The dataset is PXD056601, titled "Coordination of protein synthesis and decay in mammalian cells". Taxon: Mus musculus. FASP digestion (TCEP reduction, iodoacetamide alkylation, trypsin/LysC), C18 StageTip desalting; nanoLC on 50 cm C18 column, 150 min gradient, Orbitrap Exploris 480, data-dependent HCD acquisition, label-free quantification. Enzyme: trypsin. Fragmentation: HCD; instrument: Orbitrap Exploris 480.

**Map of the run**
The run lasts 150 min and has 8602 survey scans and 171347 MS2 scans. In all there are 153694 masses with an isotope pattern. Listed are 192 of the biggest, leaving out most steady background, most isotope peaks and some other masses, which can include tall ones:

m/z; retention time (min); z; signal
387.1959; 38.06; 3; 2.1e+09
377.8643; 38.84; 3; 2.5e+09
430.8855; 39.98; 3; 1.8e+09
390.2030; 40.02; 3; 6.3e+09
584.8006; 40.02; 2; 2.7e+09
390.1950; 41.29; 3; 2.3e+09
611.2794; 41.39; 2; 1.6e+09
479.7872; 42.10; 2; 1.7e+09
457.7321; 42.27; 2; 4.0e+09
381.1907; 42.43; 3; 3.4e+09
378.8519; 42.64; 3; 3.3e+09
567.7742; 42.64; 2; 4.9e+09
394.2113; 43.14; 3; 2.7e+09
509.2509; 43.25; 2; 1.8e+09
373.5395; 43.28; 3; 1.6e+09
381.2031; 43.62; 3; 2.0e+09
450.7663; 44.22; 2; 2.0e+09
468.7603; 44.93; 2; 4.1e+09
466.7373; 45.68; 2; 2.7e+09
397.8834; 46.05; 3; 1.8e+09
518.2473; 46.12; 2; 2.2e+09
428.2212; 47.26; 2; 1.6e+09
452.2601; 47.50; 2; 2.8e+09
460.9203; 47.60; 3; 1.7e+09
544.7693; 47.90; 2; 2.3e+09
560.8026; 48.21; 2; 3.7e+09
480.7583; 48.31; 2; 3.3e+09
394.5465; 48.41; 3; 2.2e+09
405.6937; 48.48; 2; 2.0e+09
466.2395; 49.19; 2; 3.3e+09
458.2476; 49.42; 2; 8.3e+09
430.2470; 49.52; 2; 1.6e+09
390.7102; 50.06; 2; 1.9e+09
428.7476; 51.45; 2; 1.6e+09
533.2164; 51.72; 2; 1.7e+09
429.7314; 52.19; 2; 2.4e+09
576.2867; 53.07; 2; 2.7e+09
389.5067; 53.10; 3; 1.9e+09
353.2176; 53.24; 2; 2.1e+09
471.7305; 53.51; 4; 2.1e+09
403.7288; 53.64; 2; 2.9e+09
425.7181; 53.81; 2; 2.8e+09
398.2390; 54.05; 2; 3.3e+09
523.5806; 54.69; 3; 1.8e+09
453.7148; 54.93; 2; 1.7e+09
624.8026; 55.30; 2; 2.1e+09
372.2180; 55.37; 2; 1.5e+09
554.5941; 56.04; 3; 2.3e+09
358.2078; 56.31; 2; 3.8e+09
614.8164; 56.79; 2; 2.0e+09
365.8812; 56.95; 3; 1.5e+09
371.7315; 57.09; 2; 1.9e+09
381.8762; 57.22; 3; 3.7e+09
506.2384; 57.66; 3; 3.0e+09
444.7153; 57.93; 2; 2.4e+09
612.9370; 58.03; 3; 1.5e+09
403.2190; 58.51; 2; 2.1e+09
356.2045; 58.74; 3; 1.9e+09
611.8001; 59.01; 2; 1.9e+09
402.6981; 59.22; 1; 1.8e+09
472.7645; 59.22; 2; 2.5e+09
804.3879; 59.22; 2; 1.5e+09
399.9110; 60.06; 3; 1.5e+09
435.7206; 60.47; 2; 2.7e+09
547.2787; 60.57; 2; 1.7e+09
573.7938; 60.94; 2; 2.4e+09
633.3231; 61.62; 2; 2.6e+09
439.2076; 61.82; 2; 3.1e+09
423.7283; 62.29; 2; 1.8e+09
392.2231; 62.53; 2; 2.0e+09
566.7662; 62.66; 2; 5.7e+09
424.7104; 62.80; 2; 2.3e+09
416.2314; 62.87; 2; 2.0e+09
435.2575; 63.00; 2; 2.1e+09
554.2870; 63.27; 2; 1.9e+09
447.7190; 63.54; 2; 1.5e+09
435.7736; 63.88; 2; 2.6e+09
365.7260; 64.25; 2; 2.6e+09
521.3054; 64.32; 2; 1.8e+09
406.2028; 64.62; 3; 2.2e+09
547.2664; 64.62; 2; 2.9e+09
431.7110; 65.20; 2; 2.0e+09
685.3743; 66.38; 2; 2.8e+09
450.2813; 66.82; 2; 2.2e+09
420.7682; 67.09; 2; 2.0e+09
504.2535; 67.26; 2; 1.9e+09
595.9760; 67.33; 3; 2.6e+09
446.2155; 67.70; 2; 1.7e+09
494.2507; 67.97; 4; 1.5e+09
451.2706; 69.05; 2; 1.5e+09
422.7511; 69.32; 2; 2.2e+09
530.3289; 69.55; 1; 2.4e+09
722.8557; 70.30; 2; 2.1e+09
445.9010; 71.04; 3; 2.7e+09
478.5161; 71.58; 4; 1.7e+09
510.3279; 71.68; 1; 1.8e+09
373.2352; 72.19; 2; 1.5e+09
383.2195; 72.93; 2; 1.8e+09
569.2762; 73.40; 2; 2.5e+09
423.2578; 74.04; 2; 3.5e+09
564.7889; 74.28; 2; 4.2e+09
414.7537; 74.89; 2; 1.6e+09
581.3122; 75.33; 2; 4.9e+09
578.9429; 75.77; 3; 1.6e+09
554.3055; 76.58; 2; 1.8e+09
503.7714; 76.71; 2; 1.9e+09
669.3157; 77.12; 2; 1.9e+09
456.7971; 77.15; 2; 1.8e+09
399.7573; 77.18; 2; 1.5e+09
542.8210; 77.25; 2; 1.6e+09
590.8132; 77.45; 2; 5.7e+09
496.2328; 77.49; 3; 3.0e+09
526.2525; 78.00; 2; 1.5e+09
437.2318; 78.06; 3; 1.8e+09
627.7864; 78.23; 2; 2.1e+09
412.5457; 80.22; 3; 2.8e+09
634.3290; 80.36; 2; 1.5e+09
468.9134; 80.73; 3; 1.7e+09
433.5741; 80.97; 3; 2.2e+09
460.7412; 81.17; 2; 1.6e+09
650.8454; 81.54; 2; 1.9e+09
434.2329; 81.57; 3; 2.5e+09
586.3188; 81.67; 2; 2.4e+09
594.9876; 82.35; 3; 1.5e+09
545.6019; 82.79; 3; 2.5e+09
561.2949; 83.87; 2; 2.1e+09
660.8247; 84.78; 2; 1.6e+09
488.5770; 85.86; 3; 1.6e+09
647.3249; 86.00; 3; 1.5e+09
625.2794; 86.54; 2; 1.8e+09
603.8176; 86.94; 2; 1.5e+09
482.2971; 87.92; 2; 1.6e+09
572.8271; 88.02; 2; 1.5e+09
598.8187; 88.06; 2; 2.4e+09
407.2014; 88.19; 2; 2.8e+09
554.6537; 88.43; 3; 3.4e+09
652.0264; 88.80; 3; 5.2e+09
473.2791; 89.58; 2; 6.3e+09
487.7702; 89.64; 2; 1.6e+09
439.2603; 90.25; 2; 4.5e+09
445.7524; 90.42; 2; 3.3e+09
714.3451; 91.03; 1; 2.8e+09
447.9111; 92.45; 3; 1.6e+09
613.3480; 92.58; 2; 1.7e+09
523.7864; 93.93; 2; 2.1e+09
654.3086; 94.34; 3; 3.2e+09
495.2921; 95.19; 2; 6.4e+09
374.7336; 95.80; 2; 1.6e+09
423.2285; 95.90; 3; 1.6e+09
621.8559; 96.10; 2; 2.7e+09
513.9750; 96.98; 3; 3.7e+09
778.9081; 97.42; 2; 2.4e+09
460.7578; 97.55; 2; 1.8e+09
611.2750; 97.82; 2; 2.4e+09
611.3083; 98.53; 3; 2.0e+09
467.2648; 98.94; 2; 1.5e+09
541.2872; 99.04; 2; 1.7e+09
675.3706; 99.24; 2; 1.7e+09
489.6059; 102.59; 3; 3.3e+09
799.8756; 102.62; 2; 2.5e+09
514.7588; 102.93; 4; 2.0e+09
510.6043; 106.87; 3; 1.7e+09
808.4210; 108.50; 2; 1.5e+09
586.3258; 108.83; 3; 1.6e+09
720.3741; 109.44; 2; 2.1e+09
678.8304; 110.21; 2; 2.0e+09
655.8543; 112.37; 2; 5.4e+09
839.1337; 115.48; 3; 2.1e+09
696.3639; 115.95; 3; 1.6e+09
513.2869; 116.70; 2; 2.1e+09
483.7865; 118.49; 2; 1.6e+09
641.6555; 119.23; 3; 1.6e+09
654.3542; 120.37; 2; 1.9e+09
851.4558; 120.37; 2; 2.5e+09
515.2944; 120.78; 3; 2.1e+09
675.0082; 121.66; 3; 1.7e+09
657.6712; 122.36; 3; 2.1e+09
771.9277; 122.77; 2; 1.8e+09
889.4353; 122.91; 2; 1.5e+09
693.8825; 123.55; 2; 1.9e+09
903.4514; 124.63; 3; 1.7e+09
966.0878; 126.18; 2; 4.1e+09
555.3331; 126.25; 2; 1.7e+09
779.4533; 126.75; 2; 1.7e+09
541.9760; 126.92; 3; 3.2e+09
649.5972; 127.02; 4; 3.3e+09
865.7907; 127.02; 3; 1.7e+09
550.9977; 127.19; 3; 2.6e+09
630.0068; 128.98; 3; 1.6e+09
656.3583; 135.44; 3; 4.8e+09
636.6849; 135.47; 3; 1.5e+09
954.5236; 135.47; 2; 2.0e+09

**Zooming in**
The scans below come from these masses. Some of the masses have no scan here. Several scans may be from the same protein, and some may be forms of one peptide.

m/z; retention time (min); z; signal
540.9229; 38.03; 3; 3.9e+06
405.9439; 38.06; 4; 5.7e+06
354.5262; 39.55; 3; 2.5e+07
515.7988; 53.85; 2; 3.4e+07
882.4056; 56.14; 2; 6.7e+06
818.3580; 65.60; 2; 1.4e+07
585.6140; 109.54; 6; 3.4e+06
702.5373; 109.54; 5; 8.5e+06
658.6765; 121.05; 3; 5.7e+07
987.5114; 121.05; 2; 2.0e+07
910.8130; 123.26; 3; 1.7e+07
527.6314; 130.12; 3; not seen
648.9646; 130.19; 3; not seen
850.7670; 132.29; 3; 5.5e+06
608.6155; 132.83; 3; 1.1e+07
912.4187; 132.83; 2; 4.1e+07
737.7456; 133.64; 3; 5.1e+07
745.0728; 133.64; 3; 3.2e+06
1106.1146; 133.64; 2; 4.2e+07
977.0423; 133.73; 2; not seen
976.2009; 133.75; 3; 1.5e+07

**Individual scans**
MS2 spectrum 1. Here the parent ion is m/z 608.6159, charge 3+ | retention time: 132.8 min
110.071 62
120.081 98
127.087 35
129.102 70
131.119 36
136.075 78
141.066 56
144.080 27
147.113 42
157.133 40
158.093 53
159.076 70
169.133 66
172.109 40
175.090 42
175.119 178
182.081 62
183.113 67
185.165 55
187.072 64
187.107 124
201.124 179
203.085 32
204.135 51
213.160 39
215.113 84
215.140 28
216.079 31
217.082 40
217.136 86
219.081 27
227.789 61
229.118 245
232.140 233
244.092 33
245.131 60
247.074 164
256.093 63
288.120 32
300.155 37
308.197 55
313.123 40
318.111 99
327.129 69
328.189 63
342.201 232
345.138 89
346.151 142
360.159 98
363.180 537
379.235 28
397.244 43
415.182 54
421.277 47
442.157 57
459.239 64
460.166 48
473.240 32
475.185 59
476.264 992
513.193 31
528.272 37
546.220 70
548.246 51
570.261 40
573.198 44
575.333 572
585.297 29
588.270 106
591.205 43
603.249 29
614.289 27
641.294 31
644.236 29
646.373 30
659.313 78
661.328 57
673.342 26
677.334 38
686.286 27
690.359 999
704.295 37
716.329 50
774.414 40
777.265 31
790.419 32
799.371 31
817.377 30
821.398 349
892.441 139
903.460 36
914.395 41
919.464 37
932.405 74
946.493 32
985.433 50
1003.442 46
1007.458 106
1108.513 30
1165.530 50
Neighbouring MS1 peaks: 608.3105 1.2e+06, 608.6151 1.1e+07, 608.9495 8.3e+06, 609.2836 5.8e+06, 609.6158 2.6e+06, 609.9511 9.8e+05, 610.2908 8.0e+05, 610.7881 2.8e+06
Peptide: LDLMDAGTDAMDVLMGR
Certainty: 0.99
Other contenders: none
From: Dynamin-1-like protein (Dnm1l, Q8K1M6)
Peaks accounted for:
y6 690.359
y4 476.264
y5 575.333
y3 363.180
y7 821.398
b2 229.118
y2 232.140
b3 342.201
a2 201.124
y1 175.119
int MD 247.074
y3-NH3 346.151
y8 892.441
b5 588.270
y9 1007.458
int MDA 318.111
int DLM 360.159
int DAGT 345.138
int LM-CO 217.136
y2-NH3 215.113
b6 659.313
b9 932.405
int GT 159.076
y4-NH3 459.239
int DA 187.072
int LM 245.131
int DLMD 475.185
int GT-H2O 141.066
int VL-CO 185.165
y1-NH3 158.093
y11 1165.530
b7 716.329
b10-H2O 985.433
b10 1003.442
int AM-CO 175.090
b9-H2O 914.395
b5-H2O 570.261
int TD 217.082
int VL 213.160
int DAG 244.092
int AM 203.085
b4 473.240
int TDA 288.120
b8-H2O 799.371
b6-H2O 641.294
y10 1108.513
b8 817.377
int MD-CO 219.081
y6-NH3 673.342

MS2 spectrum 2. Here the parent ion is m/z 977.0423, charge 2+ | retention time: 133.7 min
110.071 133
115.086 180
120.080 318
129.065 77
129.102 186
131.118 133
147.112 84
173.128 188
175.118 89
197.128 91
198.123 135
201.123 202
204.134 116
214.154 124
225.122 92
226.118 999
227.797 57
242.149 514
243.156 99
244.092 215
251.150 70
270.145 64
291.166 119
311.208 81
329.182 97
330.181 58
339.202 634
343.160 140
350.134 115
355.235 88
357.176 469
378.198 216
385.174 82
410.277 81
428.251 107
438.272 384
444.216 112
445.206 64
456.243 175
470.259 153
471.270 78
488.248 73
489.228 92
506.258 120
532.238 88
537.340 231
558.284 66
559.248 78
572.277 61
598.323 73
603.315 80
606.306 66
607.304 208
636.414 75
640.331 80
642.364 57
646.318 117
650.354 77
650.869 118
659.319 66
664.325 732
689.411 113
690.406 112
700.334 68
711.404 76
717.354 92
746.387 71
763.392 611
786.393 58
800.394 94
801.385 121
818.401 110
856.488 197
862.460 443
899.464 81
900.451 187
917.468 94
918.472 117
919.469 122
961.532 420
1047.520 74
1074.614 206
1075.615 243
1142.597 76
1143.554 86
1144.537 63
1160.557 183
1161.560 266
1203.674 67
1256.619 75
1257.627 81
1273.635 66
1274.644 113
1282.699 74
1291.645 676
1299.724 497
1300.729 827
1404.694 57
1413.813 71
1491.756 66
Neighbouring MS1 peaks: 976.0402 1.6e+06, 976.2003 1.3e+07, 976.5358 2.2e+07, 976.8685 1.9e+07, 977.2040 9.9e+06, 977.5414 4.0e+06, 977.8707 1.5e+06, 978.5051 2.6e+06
Peptide: ADIIQLPQIVVVGTQSSGK
Certainty: 0.90
Other contenders: none
From: Dynamin-1-like protein (Dnm1l, Q8K1M6)
Peaks accounted for:
y7 664.325
int QLP 339.202
y8 763.392
y13 1299.724
y9 862.460
y10 961.532
int PQIV 438.272
y11 13C 1075.615
int PQIVV 537.340
y4 378.198
y6 607.304
y11 1074.614
y1-H2O 129.102
int DIIQ 470.259
y5 506.258
y3 291.166
y7-H2O 646.318
y2 204.134
y5-NH3 489.228
int IIQ 355.235
y1 147.112
y13-NH3 1282.699
y5-H2O 488.248

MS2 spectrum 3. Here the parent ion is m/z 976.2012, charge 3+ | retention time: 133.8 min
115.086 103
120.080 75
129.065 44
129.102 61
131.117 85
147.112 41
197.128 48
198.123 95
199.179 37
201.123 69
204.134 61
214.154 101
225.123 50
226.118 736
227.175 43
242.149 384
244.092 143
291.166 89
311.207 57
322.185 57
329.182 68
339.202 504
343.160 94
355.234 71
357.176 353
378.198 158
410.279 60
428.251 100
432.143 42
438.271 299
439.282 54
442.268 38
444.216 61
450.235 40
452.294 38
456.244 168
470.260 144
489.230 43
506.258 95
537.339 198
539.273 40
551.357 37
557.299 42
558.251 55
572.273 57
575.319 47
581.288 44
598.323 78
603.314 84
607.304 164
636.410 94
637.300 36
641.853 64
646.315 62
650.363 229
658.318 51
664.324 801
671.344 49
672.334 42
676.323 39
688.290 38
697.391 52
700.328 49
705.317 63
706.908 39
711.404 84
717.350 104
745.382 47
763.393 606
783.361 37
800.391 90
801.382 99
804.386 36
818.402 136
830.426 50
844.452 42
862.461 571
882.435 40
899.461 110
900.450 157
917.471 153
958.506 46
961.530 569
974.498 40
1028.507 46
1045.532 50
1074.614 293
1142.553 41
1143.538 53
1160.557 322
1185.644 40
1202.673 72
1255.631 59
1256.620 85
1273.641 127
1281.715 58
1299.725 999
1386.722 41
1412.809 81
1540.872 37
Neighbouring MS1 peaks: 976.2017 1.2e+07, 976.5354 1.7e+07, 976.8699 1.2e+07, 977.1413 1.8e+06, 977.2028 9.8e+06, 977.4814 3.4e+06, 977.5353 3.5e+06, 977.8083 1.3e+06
Relative to scan 2, the neutral mass is about 973.51 Da heavier. Shared peaks include scan 2's y5, y6, y7, y8, y9, y10, y11 and y13.
Peptide: LQDVFNTVGADIIQLPQIVVVGTQSSGK
Certainty: 0.99
Other contenders: none
From: Dynamin-1-like protein (Dnm1l, Q8K1M6)
Peaks accounted for:
y13 1299.725
y7 664.324
int PQ 226.118
y8 763.393
y9 862.461
y10 961.530
int QLP 339.202
b2 242.149
b3 357.176
b11 1160.557
int PQIV 438.271
y11 1074.614
y13²⁺ 650.363
int PQIVV 537.339
b4 456.244
y6 607.304
y4 378.198
b8-NH3 900.450
b8 917.471
int DIIQ 470.260
int QD 244.092
b7 818.402
b12 1273.641
b8-H2O 899.461
b6 717.350
a2 214.154
a4 428.251
b7-NH3 801.382
y5 506.258
int PQ-CO 198.123
int PQIVVV 636.410
int QDV 343.160
b7-H2O 800.391
y3 291.166
b12-NH3 1256.620
b5 603.314
y14 1412.809
immonium F 120.080
y12 1202.673
int IIQ 355.234
int TV 201.123
a3 329.182
y13-NH3²⁺ 641.853
y7-H2O 646.315
y2 204.134
y1-H2O 129.102
b12-H2O 1255.631
y13-H2O 1281.715
b11-NH3 1143.538
b2-NH3 225.123
b10 1045.532
b6-NH3 700.328
a5 575.319
y8-H2O 745.382
b10-NH3 1028.507
int GA 129.065
y5-NH3 489.230
int II 227.175
y9-H2O 844.452
b11-H2O 1142.553
b13 1386.722
y1 147.112
y12-NH3 1185.644
b9 974.498
y14²⁺ 706.908
y15 1540.872
int II-CO 199.179

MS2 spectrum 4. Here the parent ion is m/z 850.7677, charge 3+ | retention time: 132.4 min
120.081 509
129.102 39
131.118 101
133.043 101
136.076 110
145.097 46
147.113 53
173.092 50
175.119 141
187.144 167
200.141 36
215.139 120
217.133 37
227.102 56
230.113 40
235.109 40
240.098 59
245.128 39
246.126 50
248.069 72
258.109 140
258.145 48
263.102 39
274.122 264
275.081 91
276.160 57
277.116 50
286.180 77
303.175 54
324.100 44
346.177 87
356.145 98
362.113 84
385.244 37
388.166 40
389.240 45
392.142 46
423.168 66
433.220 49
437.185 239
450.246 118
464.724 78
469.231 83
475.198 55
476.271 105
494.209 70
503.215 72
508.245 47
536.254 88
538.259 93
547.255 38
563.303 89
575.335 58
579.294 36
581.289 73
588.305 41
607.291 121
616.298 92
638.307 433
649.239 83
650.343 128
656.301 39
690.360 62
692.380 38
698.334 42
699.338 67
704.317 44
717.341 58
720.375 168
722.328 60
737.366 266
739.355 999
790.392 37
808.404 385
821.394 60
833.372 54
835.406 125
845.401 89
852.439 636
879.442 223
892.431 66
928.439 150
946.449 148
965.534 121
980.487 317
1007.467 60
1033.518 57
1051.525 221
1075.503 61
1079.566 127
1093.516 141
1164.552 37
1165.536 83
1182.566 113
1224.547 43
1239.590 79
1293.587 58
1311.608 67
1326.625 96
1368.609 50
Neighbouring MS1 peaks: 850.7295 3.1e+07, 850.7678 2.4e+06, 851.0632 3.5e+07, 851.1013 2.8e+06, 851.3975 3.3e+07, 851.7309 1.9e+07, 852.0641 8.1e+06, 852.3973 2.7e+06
Compared with scan 1, the neutral mass is about 726.46 Da heavier. The peaks in common include scan 1's y1, y4, y5, y6, y7, y8, y9 and y11.
Peptide: TLAVITKLDLMDAGTDAMDVLMGR
Certainty: 0.90
Other contenders: none
From: Dynamin-1-like protein (Dnm1l, Q8K1M6)
Peaks accounted for:
a2 187.144
y1 175.119
b2 215.139
y4 476.271
y11 1165.536
b3 286.180
y8 892.431
y6 690.360
y7 821.394
y9 1007.467
y5 575.335
b4 385.244
Probably co-isolated: LC[+57.0215]YVALDFEQEMATAASSSSLEK [z=3] - y1 147.113, b2 274.122, y3 389.240, b3 437.185, b4 536.254, y5 563.303, b5 607.291, b6 720.375, y7 737.366, y8 808.404, b7 835.406, y9 879.442, y10 980.487, y11 1051.525, y12 1182.566, y13 1311.608, b11 1368.609

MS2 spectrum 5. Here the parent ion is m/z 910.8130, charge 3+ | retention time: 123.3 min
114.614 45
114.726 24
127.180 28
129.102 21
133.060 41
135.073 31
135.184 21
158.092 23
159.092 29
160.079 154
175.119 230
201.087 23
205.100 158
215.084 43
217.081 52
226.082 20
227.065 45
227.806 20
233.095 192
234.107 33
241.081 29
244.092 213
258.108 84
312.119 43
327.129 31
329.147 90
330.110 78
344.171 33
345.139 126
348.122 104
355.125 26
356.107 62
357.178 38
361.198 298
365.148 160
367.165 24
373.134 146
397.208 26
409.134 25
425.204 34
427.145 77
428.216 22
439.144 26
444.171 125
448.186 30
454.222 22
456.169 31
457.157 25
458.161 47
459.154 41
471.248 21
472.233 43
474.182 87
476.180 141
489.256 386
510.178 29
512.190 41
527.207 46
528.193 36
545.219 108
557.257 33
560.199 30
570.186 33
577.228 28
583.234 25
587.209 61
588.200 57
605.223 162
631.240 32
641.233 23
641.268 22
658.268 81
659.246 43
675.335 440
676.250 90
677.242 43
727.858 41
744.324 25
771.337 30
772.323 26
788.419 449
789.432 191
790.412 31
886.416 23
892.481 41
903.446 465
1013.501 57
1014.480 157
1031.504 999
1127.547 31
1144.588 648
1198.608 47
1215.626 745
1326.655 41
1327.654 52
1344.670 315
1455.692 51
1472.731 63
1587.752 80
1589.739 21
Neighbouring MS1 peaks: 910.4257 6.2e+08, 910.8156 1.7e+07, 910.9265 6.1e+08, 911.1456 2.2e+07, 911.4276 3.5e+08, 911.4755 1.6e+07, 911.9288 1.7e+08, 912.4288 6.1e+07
Peptide: no reliable match
Part of the spectrum fits: MTDQEAIQDLWQWR [z=2] - y1 175.119, b2 233.095, b3 348.122, y2 361.198, b4 476.180, y3 489.256, b5 605.223, y4 675.335, y5 788.419, y6 903.446, y7 1031.504, y8 1144.588, y9 1215.626, y10 1344.670, y11 1472.731, y12 1587.752

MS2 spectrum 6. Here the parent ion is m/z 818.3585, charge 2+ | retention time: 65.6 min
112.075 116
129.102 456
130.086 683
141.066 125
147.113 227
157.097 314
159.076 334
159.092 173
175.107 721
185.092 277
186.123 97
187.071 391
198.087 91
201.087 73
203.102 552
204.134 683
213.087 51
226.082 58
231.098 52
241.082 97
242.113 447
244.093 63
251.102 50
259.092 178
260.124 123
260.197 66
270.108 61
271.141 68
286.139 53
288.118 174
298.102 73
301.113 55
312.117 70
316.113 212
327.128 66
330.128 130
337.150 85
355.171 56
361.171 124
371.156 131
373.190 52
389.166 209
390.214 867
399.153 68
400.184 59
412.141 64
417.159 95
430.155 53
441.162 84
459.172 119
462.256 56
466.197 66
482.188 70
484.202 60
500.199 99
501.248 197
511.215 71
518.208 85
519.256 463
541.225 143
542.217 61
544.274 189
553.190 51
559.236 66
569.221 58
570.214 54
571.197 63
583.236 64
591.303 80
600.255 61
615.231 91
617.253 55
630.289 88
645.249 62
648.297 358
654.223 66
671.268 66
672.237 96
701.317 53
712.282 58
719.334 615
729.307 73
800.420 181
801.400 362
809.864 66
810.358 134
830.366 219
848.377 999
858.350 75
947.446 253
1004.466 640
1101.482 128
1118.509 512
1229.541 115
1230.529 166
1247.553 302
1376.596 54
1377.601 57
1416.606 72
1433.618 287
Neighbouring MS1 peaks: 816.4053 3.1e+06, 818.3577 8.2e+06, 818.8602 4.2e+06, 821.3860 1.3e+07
Peptide: TTGEENGVEAEEWGK
Certainty: 0.99
Other contenders: none
From: Dynamin-1-like protein (Dnm1l, Q8K1M6)
Peaks accounted for:
y7 848.377
y3 390.214
a2 175.107
y1-NH3 130.086
y2 204.134
y9 1004.466
y6 719.334
b2 203.102
y10 1118.509
y4 519.256
y1-H2O 129.102
b3-H2O 242.113
int GE 187.071
y5 648.297
int TG 159.076
int GV 157.097
y11 1247.553
y13 1433.618
b2-H2O 185.092
y8 947.446
y1 147.113
y7-H2O 830.366
int GEE 316.113
b4 389.166
y4-H2O 501.248
int EE 259.092
int TGE 288.118
immonium W 159.092
y11-NH3 1230.529
b4-H2O 371.156
int EAE 330.128
y10-NH3 1101.482
int TG-H2O 141.066
a4 361.171
b3 260.124
int EAEE 459.172
y11-H2O 1229.541
b5-H2O 500.199
y2-H2O 186.123
int EE-H2O 241.082
int TGEE 417.159
y5-H2O 630.289
b5 518.208
int GEE-H2O 298.102
int EA 201.087
int EAE-H2O 312.117
int NGV 271.141
b7-H2O 671.268
int EN 244.093
int TGE-H2O 270.108
int ENGV 400.184
int EN-H2O 226.082
y12 13C 1377.601
int ENG 301.113
y12 1376.596
int GVE 286.139
int GEEN 430.155
y6-H2O 701.317
int EE-CO 231.098
y3-NH3 373.190

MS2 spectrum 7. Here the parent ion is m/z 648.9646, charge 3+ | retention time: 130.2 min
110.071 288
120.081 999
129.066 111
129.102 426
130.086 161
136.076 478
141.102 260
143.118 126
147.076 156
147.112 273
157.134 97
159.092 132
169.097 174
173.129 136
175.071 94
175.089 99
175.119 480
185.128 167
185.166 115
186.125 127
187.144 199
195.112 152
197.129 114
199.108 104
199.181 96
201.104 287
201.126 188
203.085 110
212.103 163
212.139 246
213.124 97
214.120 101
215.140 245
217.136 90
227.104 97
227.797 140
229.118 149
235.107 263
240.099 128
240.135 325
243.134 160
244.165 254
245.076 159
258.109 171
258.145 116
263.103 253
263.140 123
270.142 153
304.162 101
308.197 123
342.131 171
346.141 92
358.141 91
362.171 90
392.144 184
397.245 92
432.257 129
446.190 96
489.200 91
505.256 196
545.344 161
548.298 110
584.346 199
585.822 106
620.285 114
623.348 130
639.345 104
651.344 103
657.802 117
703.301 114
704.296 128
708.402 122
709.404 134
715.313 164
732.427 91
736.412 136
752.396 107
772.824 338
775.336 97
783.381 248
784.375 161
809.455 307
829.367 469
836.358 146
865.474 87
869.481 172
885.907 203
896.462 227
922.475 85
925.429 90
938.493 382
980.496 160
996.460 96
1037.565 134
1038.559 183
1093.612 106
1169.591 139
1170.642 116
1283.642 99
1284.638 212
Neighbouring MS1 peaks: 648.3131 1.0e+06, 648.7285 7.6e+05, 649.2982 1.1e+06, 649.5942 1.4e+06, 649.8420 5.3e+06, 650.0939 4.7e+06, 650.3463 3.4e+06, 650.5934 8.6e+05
Peptide: SSLLDDLLTESEDMAQR with a sodium ion in place of a proton (+21.982 Da) (unlocalised)
Certainty: 0.90
Other contenders: none
From: Dynamin-1-like protein (Dnm1l, Q8K1M6)
Peaks accounted for:
y1 175.119
y14²⁺ 829.367
y13²⁺ 772.824
y15²⁺ 885.907
y4 505.256
y12²⁺ 715.313
b9 980.496
a2 147.076
b3-H2O 270.142
y7 836.358
y5 620.285
b2 175.071

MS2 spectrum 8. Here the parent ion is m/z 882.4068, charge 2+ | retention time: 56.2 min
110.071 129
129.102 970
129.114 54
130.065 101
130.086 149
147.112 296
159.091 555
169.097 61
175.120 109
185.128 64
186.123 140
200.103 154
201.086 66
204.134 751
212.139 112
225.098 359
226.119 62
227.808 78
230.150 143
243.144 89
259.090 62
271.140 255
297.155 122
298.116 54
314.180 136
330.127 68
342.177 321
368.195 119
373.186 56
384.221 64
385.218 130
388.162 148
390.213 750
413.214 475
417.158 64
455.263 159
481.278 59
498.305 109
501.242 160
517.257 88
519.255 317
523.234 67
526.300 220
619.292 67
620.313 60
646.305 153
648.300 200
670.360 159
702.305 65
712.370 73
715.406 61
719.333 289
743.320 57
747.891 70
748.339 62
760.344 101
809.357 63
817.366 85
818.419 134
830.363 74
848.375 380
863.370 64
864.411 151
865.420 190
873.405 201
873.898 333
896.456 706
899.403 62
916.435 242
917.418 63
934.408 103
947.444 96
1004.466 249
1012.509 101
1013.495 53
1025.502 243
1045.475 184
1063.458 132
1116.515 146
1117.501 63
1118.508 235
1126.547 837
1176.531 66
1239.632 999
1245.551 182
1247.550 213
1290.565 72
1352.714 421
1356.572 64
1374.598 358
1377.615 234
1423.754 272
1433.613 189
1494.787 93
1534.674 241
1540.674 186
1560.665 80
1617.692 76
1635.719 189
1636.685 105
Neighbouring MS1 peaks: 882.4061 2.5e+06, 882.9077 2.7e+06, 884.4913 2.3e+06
Compared with scan 6, this peptide measures about 128.10 Da heavier. Recurring here: that scan's y5, y6, y7, y8, y9, y10, y11 and y13. Shifted by that mass: that scan's b4 to 517.257 (b5 here), b5 to 646.305 (b6 here).
Peptide: KTTGEENGVEAEEWGK
Certainty: 0.99
Other contenders: none
From: Dynamin-1-like protein (Dnm1l, Q8K1M6)
Peaks accounted for:
y1-H2O 129.102
y2 204.134
y3 390.213
immonium W 159.091
y7 848.375
b13 1374.598
prec-NH3²⁺ 873.898
y4 519.255
y1 147.112
y6 719.333
int NGV 271.140
y9 1004.466
b9 916.435
y14 1534.674
y10 1118.508
y11 1247.550
prec-H2O²⁺ 873.405
y5 648.300
y15 1635.719
y13 1433.613
b10 1045.475
b12 1245.551
y4-H2O 501.242
b6 646.305
y1-NH3 130.086
b11 1116.515
b2 230.150
y2-H2O 186.123
b2-H2O 212.139
b7 760.344
y8 947.444
b5 517.257
b8 817.366
b14 1560.665
b15 1617.692
y7-H2O 830.363
int EAE 330.127
int EA 201.086
y6-NH3 702.305
int TGEE 417.158
b15²⁺ 809.357
b9-NH3 899.403
int EE 259.090
b7-NH3 743.320
y3-NH3 373.186

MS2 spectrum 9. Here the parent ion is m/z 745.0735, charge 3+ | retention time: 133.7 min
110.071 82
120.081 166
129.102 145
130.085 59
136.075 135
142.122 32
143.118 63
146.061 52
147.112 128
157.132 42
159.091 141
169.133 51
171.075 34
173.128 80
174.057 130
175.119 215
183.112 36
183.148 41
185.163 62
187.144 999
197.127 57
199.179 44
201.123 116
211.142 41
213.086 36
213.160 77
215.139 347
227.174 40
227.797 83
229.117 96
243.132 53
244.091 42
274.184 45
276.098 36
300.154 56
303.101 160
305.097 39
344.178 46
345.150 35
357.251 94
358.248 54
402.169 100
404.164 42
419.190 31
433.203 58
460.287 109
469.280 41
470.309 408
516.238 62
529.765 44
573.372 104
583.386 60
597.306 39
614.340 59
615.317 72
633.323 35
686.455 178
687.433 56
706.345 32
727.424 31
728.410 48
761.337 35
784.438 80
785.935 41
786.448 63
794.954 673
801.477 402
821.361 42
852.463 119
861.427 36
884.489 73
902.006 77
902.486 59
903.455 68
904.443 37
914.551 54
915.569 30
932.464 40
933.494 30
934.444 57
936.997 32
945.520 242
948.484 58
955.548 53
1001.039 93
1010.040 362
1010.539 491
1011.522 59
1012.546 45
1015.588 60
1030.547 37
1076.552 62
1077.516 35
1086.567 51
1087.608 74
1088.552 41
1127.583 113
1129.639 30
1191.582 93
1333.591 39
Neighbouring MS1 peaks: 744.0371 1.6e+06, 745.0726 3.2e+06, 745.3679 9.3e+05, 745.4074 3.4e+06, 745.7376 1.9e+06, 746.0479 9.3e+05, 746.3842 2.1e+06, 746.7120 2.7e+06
Peptide: TLESVDPLGGLNTIDILTAIR, carrying a sodium ion in place of a proton (+21.982 Da) at an undetermined site
Certainty: 0.90
Other contenders: none
From: Dynamin-1-like protein (Dnm1l, Q8K1M6)
Peaks accounted for:
a2 187.144
y19²⁺ 13C 1010.539
y7 801.477
y19²⁺ 1010.040
b2 215.139
y18²⁺ 945.520
y1 175.119
y6 686.455
y16²⁺ 852.463
y4 460.287
y5 573.372
y19-H2O²⁺ 1001.039
y17²⁺ 902.006
b9 934.444
b2-H2O 197.127
y8 914.551
b3 344.178
y18-NH3²⁺ 936.997
y10 1129.639

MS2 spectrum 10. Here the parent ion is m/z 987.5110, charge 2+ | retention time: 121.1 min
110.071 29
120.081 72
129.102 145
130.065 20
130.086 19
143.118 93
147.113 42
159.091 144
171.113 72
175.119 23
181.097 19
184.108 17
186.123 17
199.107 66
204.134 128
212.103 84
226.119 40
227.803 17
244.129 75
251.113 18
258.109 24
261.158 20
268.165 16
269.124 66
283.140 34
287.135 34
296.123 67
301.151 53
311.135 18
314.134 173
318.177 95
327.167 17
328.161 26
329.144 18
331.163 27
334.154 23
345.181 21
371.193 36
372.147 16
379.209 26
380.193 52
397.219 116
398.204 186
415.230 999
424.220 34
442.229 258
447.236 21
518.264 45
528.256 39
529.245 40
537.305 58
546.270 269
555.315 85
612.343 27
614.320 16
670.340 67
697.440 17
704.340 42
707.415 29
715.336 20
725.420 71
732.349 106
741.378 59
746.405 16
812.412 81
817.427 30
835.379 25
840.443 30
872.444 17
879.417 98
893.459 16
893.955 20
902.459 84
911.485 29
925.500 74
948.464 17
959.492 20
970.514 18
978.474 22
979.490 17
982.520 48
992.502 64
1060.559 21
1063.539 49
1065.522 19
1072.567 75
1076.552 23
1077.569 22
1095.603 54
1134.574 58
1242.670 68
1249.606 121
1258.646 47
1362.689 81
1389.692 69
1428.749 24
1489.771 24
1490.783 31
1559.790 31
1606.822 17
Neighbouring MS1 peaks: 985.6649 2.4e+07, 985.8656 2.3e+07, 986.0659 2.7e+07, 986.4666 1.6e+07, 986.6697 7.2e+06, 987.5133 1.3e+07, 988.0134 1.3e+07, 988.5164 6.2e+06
Peptide: GLPTDKIDAALFWMPNGK
Certainty: 0.99
Other contenders: none
From: Matrix metalloproteinase-14 (Mmp14, P53690)
Peaks accounted for:
y4 415.230
y5 546.270
int PTDK 442.229
y4-NH3 398.204
int PTD 314.134
y1-H2O 129.102
immonium W 159.091
y2 204.134
y11 1249.606
y4-H2O 397.219
y6 732.349
y7 879.417
y3 318.177
a2 143.118
int PTDKI 555.315
y16²⁺ 902.459
int PN 212.103
y12 1362.689
int DK 244.129
b2 171.113
immonium F 120.081
b7 725.420
b12 1242.670
int PTD-H2O 296.123
int PTDKID 670.340
int PT 199.107
int PNG 269.124
y8 992.502
y10 1134.574
b11 1095.603
y3-NH3 301.151
y9 1063.539
b10 982.520
y1 147.113
y5-NH3 529.245
int IDAA 371.193
b14 1559.790
y13 1490.783
b8 840.443
b9 911.485
b13 1428.749
int DAA 258.109
int FW 334.154
b9-H2O²⁺ 447.236
int LF 261.158
y1-NH3 130.086
int PT-H2O 181.097
y2-H2O 186.123
int PN-CO 184.108
b3 268.165

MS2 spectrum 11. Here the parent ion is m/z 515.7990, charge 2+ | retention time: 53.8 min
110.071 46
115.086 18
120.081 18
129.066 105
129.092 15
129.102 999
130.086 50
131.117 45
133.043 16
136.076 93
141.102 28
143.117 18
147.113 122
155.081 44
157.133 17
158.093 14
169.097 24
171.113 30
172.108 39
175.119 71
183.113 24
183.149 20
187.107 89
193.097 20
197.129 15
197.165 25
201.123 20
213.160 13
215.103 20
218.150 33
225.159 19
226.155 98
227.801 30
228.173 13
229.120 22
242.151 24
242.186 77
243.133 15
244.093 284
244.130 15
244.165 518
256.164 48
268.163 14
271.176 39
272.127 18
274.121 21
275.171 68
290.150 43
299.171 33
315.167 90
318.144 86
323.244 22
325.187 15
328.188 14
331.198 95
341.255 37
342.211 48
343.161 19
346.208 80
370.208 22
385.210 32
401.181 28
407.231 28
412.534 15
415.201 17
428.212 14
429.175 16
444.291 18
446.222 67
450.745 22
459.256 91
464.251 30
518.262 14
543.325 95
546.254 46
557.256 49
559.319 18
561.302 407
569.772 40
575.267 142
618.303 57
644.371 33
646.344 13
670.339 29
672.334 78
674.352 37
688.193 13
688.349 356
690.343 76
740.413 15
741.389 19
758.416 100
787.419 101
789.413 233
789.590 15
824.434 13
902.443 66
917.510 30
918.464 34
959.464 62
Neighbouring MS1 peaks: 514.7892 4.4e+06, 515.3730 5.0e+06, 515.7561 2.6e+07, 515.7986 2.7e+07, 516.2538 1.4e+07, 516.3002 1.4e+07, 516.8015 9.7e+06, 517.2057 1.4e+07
Peptide: LKVEPGYPK
Certainty: 0.99
Other contenders: none
From: Matrix metalloproteinase-14 (Mmp14, P53690)
Peaks accounted for:
y1-H2O 129.102
y2 244.165
y5 561.302
y7 789.413
y1 147.113
y2-H2O 226.155
immonium Y 136.076
y8²⁺ 459.256
int PGY 318.144
y6-H2O 672.334
b2 242.186
y6 690.343
b5-H2O²⁺ 275.171
y1-NH3 130.086
b3 341.255
b7-H2O²⁺ 385.210
y4 464.251
y8 917.510
y3 407.231
y8-NH3²⁺ 450.745
b3-H2O 323.244
b2-NH3 225.159
int PGYP 415.201
Probably co-isolated: AGDVLEDSPK [z=2] - b2 129.066, b3 244.093, y3 331.198, b4 343.161, y4 446.222, y5 575.267, y6 688.349, y7 787.419, y8 902.443, y9 959.464

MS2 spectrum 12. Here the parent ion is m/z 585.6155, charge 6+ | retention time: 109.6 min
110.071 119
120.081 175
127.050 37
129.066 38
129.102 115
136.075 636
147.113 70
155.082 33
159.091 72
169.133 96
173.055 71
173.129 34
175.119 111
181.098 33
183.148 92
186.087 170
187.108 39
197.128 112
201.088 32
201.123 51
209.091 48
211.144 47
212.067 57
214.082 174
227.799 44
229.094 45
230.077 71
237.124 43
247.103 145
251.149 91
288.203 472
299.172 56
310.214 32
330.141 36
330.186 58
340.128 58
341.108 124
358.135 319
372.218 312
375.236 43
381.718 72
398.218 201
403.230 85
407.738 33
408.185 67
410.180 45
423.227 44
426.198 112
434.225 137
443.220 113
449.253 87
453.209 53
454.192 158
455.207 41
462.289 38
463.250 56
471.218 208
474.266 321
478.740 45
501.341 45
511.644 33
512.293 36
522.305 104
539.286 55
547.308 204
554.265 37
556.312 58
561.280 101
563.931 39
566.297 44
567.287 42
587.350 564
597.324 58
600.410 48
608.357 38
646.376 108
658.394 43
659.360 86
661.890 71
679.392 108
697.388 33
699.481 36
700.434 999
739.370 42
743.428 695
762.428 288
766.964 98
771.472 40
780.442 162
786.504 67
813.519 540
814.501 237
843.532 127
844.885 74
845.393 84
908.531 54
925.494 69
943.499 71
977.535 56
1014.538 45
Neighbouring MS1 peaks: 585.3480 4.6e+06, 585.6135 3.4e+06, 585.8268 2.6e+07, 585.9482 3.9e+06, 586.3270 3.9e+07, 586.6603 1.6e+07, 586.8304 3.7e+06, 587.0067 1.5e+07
Peptide: EAAELKDPTDHYHAQPLEDNLFEWHFTVR
Certainty: 0.90
Other contenders: none
From: Ubiquitin-conjugating enzyme E2 J1 (Ube2j1, Q9JJZ4)
Peaks accounted for:
immonium Y 136.075
immonium F 120.081
immonium H 110.071
y1 175.119
y4 522.305
y8²⁺ 561.280
y5 659.360
b15-H2O²⁺ 13C 845.393
b15-H2O²⁺ 844.885
immonium W 159.091
y5²⁺ 330.186
y7-H2O²⁺ 478.740
y6²⁺ 423.227
y3 375.236
b7-H2O 739.370
b2 201.088
Probably co-isolated: IHFPLATYAPVISAEK [z=3] - y1 147.113, b2 251.149, b3 398.218, y4 434.225, y5 547.308, b5 608.357, y6 646.376, b6 679.392, y7 743.428, b7 780.442, y9 977.535, b9 1014.538

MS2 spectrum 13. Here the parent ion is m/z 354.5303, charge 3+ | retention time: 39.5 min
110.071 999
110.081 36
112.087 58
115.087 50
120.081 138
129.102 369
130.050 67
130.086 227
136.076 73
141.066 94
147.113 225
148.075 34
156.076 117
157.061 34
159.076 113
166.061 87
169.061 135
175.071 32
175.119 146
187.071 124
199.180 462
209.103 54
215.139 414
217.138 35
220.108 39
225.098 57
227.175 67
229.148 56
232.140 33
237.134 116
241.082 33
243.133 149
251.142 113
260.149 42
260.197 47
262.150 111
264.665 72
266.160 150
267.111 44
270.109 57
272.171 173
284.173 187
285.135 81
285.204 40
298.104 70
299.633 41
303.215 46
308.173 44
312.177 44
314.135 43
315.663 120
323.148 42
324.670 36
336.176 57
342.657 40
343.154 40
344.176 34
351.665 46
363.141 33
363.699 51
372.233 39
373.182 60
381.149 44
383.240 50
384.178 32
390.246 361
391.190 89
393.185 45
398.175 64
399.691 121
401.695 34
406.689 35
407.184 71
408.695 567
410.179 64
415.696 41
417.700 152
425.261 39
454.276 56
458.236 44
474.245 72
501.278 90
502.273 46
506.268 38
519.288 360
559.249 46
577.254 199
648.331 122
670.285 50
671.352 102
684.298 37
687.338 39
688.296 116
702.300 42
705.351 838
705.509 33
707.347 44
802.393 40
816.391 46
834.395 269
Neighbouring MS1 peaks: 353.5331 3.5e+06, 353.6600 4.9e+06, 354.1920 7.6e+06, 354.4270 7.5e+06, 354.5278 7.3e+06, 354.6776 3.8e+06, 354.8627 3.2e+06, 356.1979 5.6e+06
Peptide: RKEAADMLK
Certainty: 0.90
Other contenders: none
From: Dynamin-1-like protein (Dnm1l, Q8K1M6)
Peaks accounted for:
y1-H2O 129.102
y1-NH3 130.086
y1 147.113
y6 648.331
y6-H2O²⁺ 315.663
b6 671.352
immonium R-NH3 112.087
b6²⁺ 336.176
y2 260.197
b7-NH3²⁺ 393.185
b8²⁺ 458.236
b7 802.393
b2 285.204
y4 506.268
y6²⁺ 324.670
b7²⁺ 401.695

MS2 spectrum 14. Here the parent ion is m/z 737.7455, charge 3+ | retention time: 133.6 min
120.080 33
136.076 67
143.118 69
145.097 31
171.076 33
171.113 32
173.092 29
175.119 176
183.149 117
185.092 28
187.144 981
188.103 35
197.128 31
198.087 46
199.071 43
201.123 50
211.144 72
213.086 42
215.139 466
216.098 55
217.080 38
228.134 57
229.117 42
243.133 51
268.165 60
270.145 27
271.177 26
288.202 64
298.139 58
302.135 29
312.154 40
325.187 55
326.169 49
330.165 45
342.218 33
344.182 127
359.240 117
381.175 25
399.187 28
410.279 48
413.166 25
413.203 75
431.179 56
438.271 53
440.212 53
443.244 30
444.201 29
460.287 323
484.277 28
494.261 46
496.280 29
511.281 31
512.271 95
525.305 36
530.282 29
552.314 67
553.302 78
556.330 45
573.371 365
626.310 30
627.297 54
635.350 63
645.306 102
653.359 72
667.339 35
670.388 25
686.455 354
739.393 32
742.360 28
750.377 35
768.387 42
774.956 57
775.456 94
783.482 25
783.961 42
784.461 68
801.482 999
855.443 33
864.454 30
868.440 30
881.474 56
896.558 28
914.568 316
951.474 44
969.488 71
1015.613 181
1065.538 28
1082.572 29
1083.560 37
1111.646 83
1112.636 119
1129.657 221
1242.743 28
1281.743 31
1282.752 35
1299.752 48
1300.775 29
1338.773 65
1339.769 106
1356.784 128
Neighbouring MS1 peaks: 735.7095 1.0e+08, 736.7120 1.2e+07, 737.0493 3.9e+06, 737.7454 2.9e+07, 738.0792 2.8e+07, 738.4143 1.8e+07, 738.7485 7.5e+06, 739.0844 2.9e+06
Compared with scan 9, the neutral mass is about 21.98 Da lighter. Recurring here: scan 9's b3, y1, y4, y5, y6, y7, y8 and y10.
Peptide: TLESVDPLGGLNTIDILTAIR
Certainty: 0.99
Other contenders: none
From: Dynamin-1-like protein (Dnm1l, Q8K1M6)
Peaks accounted for:
y7 801.482
a2 187.144
b2 215.139
y5 573.371
y6 686.455
y4 460.287
y8 914.568
y10 1129.657
y9 1015.613
y1 175.119
y13 1356.784
b3 344.182
y10-NH3 1112.636
int PL-CO 183.149
y3 359.240
y13-NH3 1339.769
b6 645.306
b5-H2O 512.271
y15-NH3²⁺ 775.456
y10-H2O 1111.646
b4-H2O 413.203
int PL 211.144
b10 969.488
int LG-CO 143.118
y7-NH3 784.461
int PLGGLN 552.314
y13-H2O 1338.773
y2 288.202
int PLG 268.165
y15-H2O²⁺ 774.956
int LN 228.134
int ESVD 431.179
int PLGG 325.187
int NT 216.098
b6-H2O 627.297
int PLGGL 438.271
int LE 243.133
int ID-CO 201.123
b3-H2O 326.169
y12 1299.752
int NT-H2O 198.087
int LES 330.165
y10-H2O²⁺ 556.330
b10-H2O 951.474
int ES-H2O 199.071
int DP 213.086
y15²⁺ 783.961
int ID 229.117
int VDP 312.154
int ES 217.080
int NT-CO 188.103
y12-H2O 13C 1282.752
b8 855.443
int LG 171.113
int TA-CO 145.097
y12-H2O 1281.743
b2-H2O 197.128
int SVD 302.135
b11 1082.572
int TA 173.092
b5 530.282
int DP-CO 185.092
int SVDP 399.187
y11 1242.743
b7 742.360
y8-H2O 896.558
y2-NH3 271.177
y13-NH3²⁺ 670.388

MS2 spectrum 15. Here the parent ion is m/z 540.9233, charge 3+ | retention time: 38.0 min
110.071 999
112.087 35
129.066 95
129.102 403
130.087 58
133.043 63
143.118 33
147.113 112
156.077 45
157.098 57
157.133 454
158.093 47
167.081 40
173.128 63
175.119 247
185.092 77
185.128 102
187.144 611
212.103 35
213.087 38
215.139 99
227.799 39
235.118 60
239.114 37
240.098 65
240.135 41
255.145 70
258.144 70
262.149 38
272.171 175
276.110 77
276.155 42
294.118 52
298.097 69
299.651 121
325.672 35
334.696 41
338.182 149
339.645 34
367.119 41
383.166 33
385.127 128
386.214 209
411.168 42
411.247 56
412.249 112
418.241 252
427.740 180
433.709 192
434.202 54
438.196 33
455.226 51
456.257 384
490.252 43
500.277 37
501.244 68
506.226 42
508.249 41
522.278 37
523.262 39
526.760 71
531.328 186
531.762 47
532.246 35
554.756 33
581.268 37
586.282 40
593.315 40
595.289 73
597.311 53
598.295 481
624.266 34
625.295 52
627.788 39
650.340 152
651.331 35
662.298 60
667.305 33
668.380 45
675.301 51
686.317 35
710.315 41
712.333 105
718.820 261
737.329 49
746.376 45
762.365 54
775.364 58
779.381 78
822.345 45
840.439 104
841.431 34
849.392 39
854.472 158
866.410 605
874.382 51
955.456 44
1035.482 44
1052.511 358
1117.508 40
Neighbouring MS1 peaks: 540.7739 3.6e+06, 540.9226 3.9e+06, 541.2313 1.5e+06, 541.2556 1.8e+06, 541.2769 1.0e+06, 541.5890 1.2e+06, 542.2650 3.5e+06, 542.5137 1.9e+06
Peptide: ALSC[+57.0215]HPDKNPDNPR
Certainty: 0.99
Other contenders: none
From: DnaJ homolog subfamily C member 17 (Dnajc17, Q91WT4)
Peaks accounted for:
immonium H 110.071
y5 598.295
a2 157.133
y9 1052.511
y12²⁺ 718.820
y1 175.119
y3 386.214
y2 272.171
int SC[+57.0215]H 385.127
y5²⁺ 299.651
y6 712.333
y7 840.439
b2 185.128
y10²⁺ 595.289
y9²⁺ 526.760
y2-NH3 255.145
y4 501.244
immonium C(cam) 133.043
y13²⁺ 775.364
int PDKN 455.226
b12²⁺ 675.301
y1-NH3 158.093
y8 955.456
y9-NH3 1035.482
int SC[+57.0215]H-H2O 367.119
y10-H2O²⁺ 586.282
y5-NH3 581.268
immonium R-NH3 112.087
int PDKNPD 667.305
Probably co-isolated: TISEGHPSPR [z=2] - b2 215.139, y4 456.257, y5 593.315, b6 625.295, y6 650.340, y7 779.381, y8 866.410

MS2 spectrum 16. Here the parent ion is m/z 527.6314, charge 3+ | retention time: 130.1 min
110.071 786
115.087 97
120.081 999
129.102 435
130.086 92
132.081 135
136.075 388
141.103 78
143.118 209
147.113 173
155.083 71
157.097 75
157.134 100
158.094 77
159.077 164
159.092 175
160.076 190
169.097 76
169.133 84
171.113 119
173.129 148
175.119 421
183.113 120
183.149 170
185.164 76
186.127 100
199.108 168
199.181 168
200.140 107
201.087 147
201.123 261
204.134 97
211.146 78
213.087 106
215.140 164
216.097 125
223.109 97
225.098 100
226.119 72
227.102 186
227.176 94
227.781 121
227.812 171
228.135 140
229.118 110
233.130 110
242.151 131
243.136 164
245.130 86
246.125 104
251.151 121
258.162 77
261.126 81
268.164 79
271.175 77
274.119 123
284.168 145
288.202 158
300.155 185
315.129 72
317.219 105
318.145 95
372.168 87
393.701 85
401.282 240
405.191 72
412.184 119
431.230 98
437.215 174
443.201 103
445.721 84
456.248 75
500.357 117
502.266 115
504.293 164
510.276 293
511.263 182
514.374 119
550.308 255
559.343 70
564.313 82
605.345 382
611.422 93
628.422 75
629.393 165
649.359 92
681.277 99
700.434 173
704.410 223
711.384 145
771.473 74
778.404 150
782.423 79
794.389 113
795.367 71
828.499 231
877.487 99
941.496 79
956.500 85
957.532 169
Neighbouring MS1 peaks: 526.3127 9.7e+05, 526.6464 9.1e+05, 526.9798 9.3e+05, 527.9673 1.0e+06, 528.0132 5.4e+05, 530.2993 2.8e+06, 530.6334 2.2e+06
Peptide: LHDAIVEVVTCLLR
Certainty: 0.99
Other contenders: none
From: Dynamin-1-like protein (Dnm1l, Q8K1M6)
Peaks accounted for:
immonium H 110.071
y1 175.119
y5 605.345
b5 550.308
y3 401.282
y6 704.410
int DAI 300.155
b4 437.215
y4 504.293
y2 288.202
b7 778.404
b2 251.151
b8 877.487
int TCLL 431.230
int TCL 318.145
b6 649.359
y1-NH3 158.094
y2-NH3 271.175

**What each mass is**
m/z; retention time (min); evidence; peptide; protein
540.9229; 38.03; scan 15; ALSC[+57.0215]HPDKNPDNPR; Dnajc17
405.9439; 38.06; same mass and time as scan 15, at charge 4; ALSC[+57.0215]HPDKNPDNPR; Dnajc17
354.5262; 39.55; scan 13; RKEAADMLK; Dnm1l
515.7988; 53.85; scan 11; LKVEPGYPK; Mmp14
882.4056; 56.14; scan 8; KTTGEENGVEAEEWGK; Dnm1l
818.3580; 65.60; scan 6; TTGEENGVEAEEWGK; Dnm1l
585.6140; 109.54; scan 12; EAAELKDPTDHYHAQPLEDNLFEWHFTVR; Ube2j1
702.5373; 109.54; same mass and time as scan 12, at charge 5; EAAELKDPTDHYHAQPLEDNLFEWHFTVR; Ube2j1
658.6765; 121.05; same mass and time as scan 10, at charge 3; GLPTDKIDAALFWMPNGK; Mmp14
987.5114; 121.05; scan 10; GLPTDKIDAALFWMPNGK; Mmp14
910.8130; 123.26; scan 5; unassigned; -
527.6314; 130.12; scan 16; LHDAIVEVVTCLLR; Dnm1l
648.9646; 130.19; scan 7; SSLLDDLLTESEDMAQR, carrying a sodium ion in place of a proton (+21.982 Da) at an undetermined site; Dnm1l
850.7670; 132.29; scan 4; TLAVITKLDLMDAGTDAMDVLMGR; Dnm1l
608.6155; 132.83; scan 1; LDLMDAGTDAMDVLMGR; Dnm1l
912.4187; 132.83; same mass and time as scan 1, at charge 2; LDLMDAGTDAMDVLMGR; Dnm1l
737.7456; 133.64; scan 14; TLESVDPLGGLNTIDILTAIR; Dnm1l
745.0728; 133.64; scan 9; TLESVDPLGGLNTIDILTAIR, carrying a sodium ion in place of a proton (+21.982 Da) at an undetermined site; Dnm1l
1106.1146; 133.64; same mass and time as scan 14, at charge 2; TLESVDPLGGLNTIDILTAIR; Dnm1l
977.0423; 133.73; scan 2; ADIIQLPQIVVVGTQSSGK; Dnm1l
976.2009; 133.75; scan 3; LQDVFNTVGADIIQLPQIVVVGTQSSGK; Dnm1l

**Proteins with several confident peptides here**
- Scans 1, 2, 3, 4, 6, 7, 8, 9, 13, 14 and 16: 10 peptides of Dynamin-1-like protein (Dnm1l, Q8K1M6). These scans cover residues 11-38, 77-92, 210-233, 377-397, 460-473 and 693-718 of its 736 residues.
- Scans 10 and 11: 2 peptides of Matrix metalloproteinase-14 (Mmp14, P53690). These scans cover residues 409-426 and 491-499 of its 582 residues.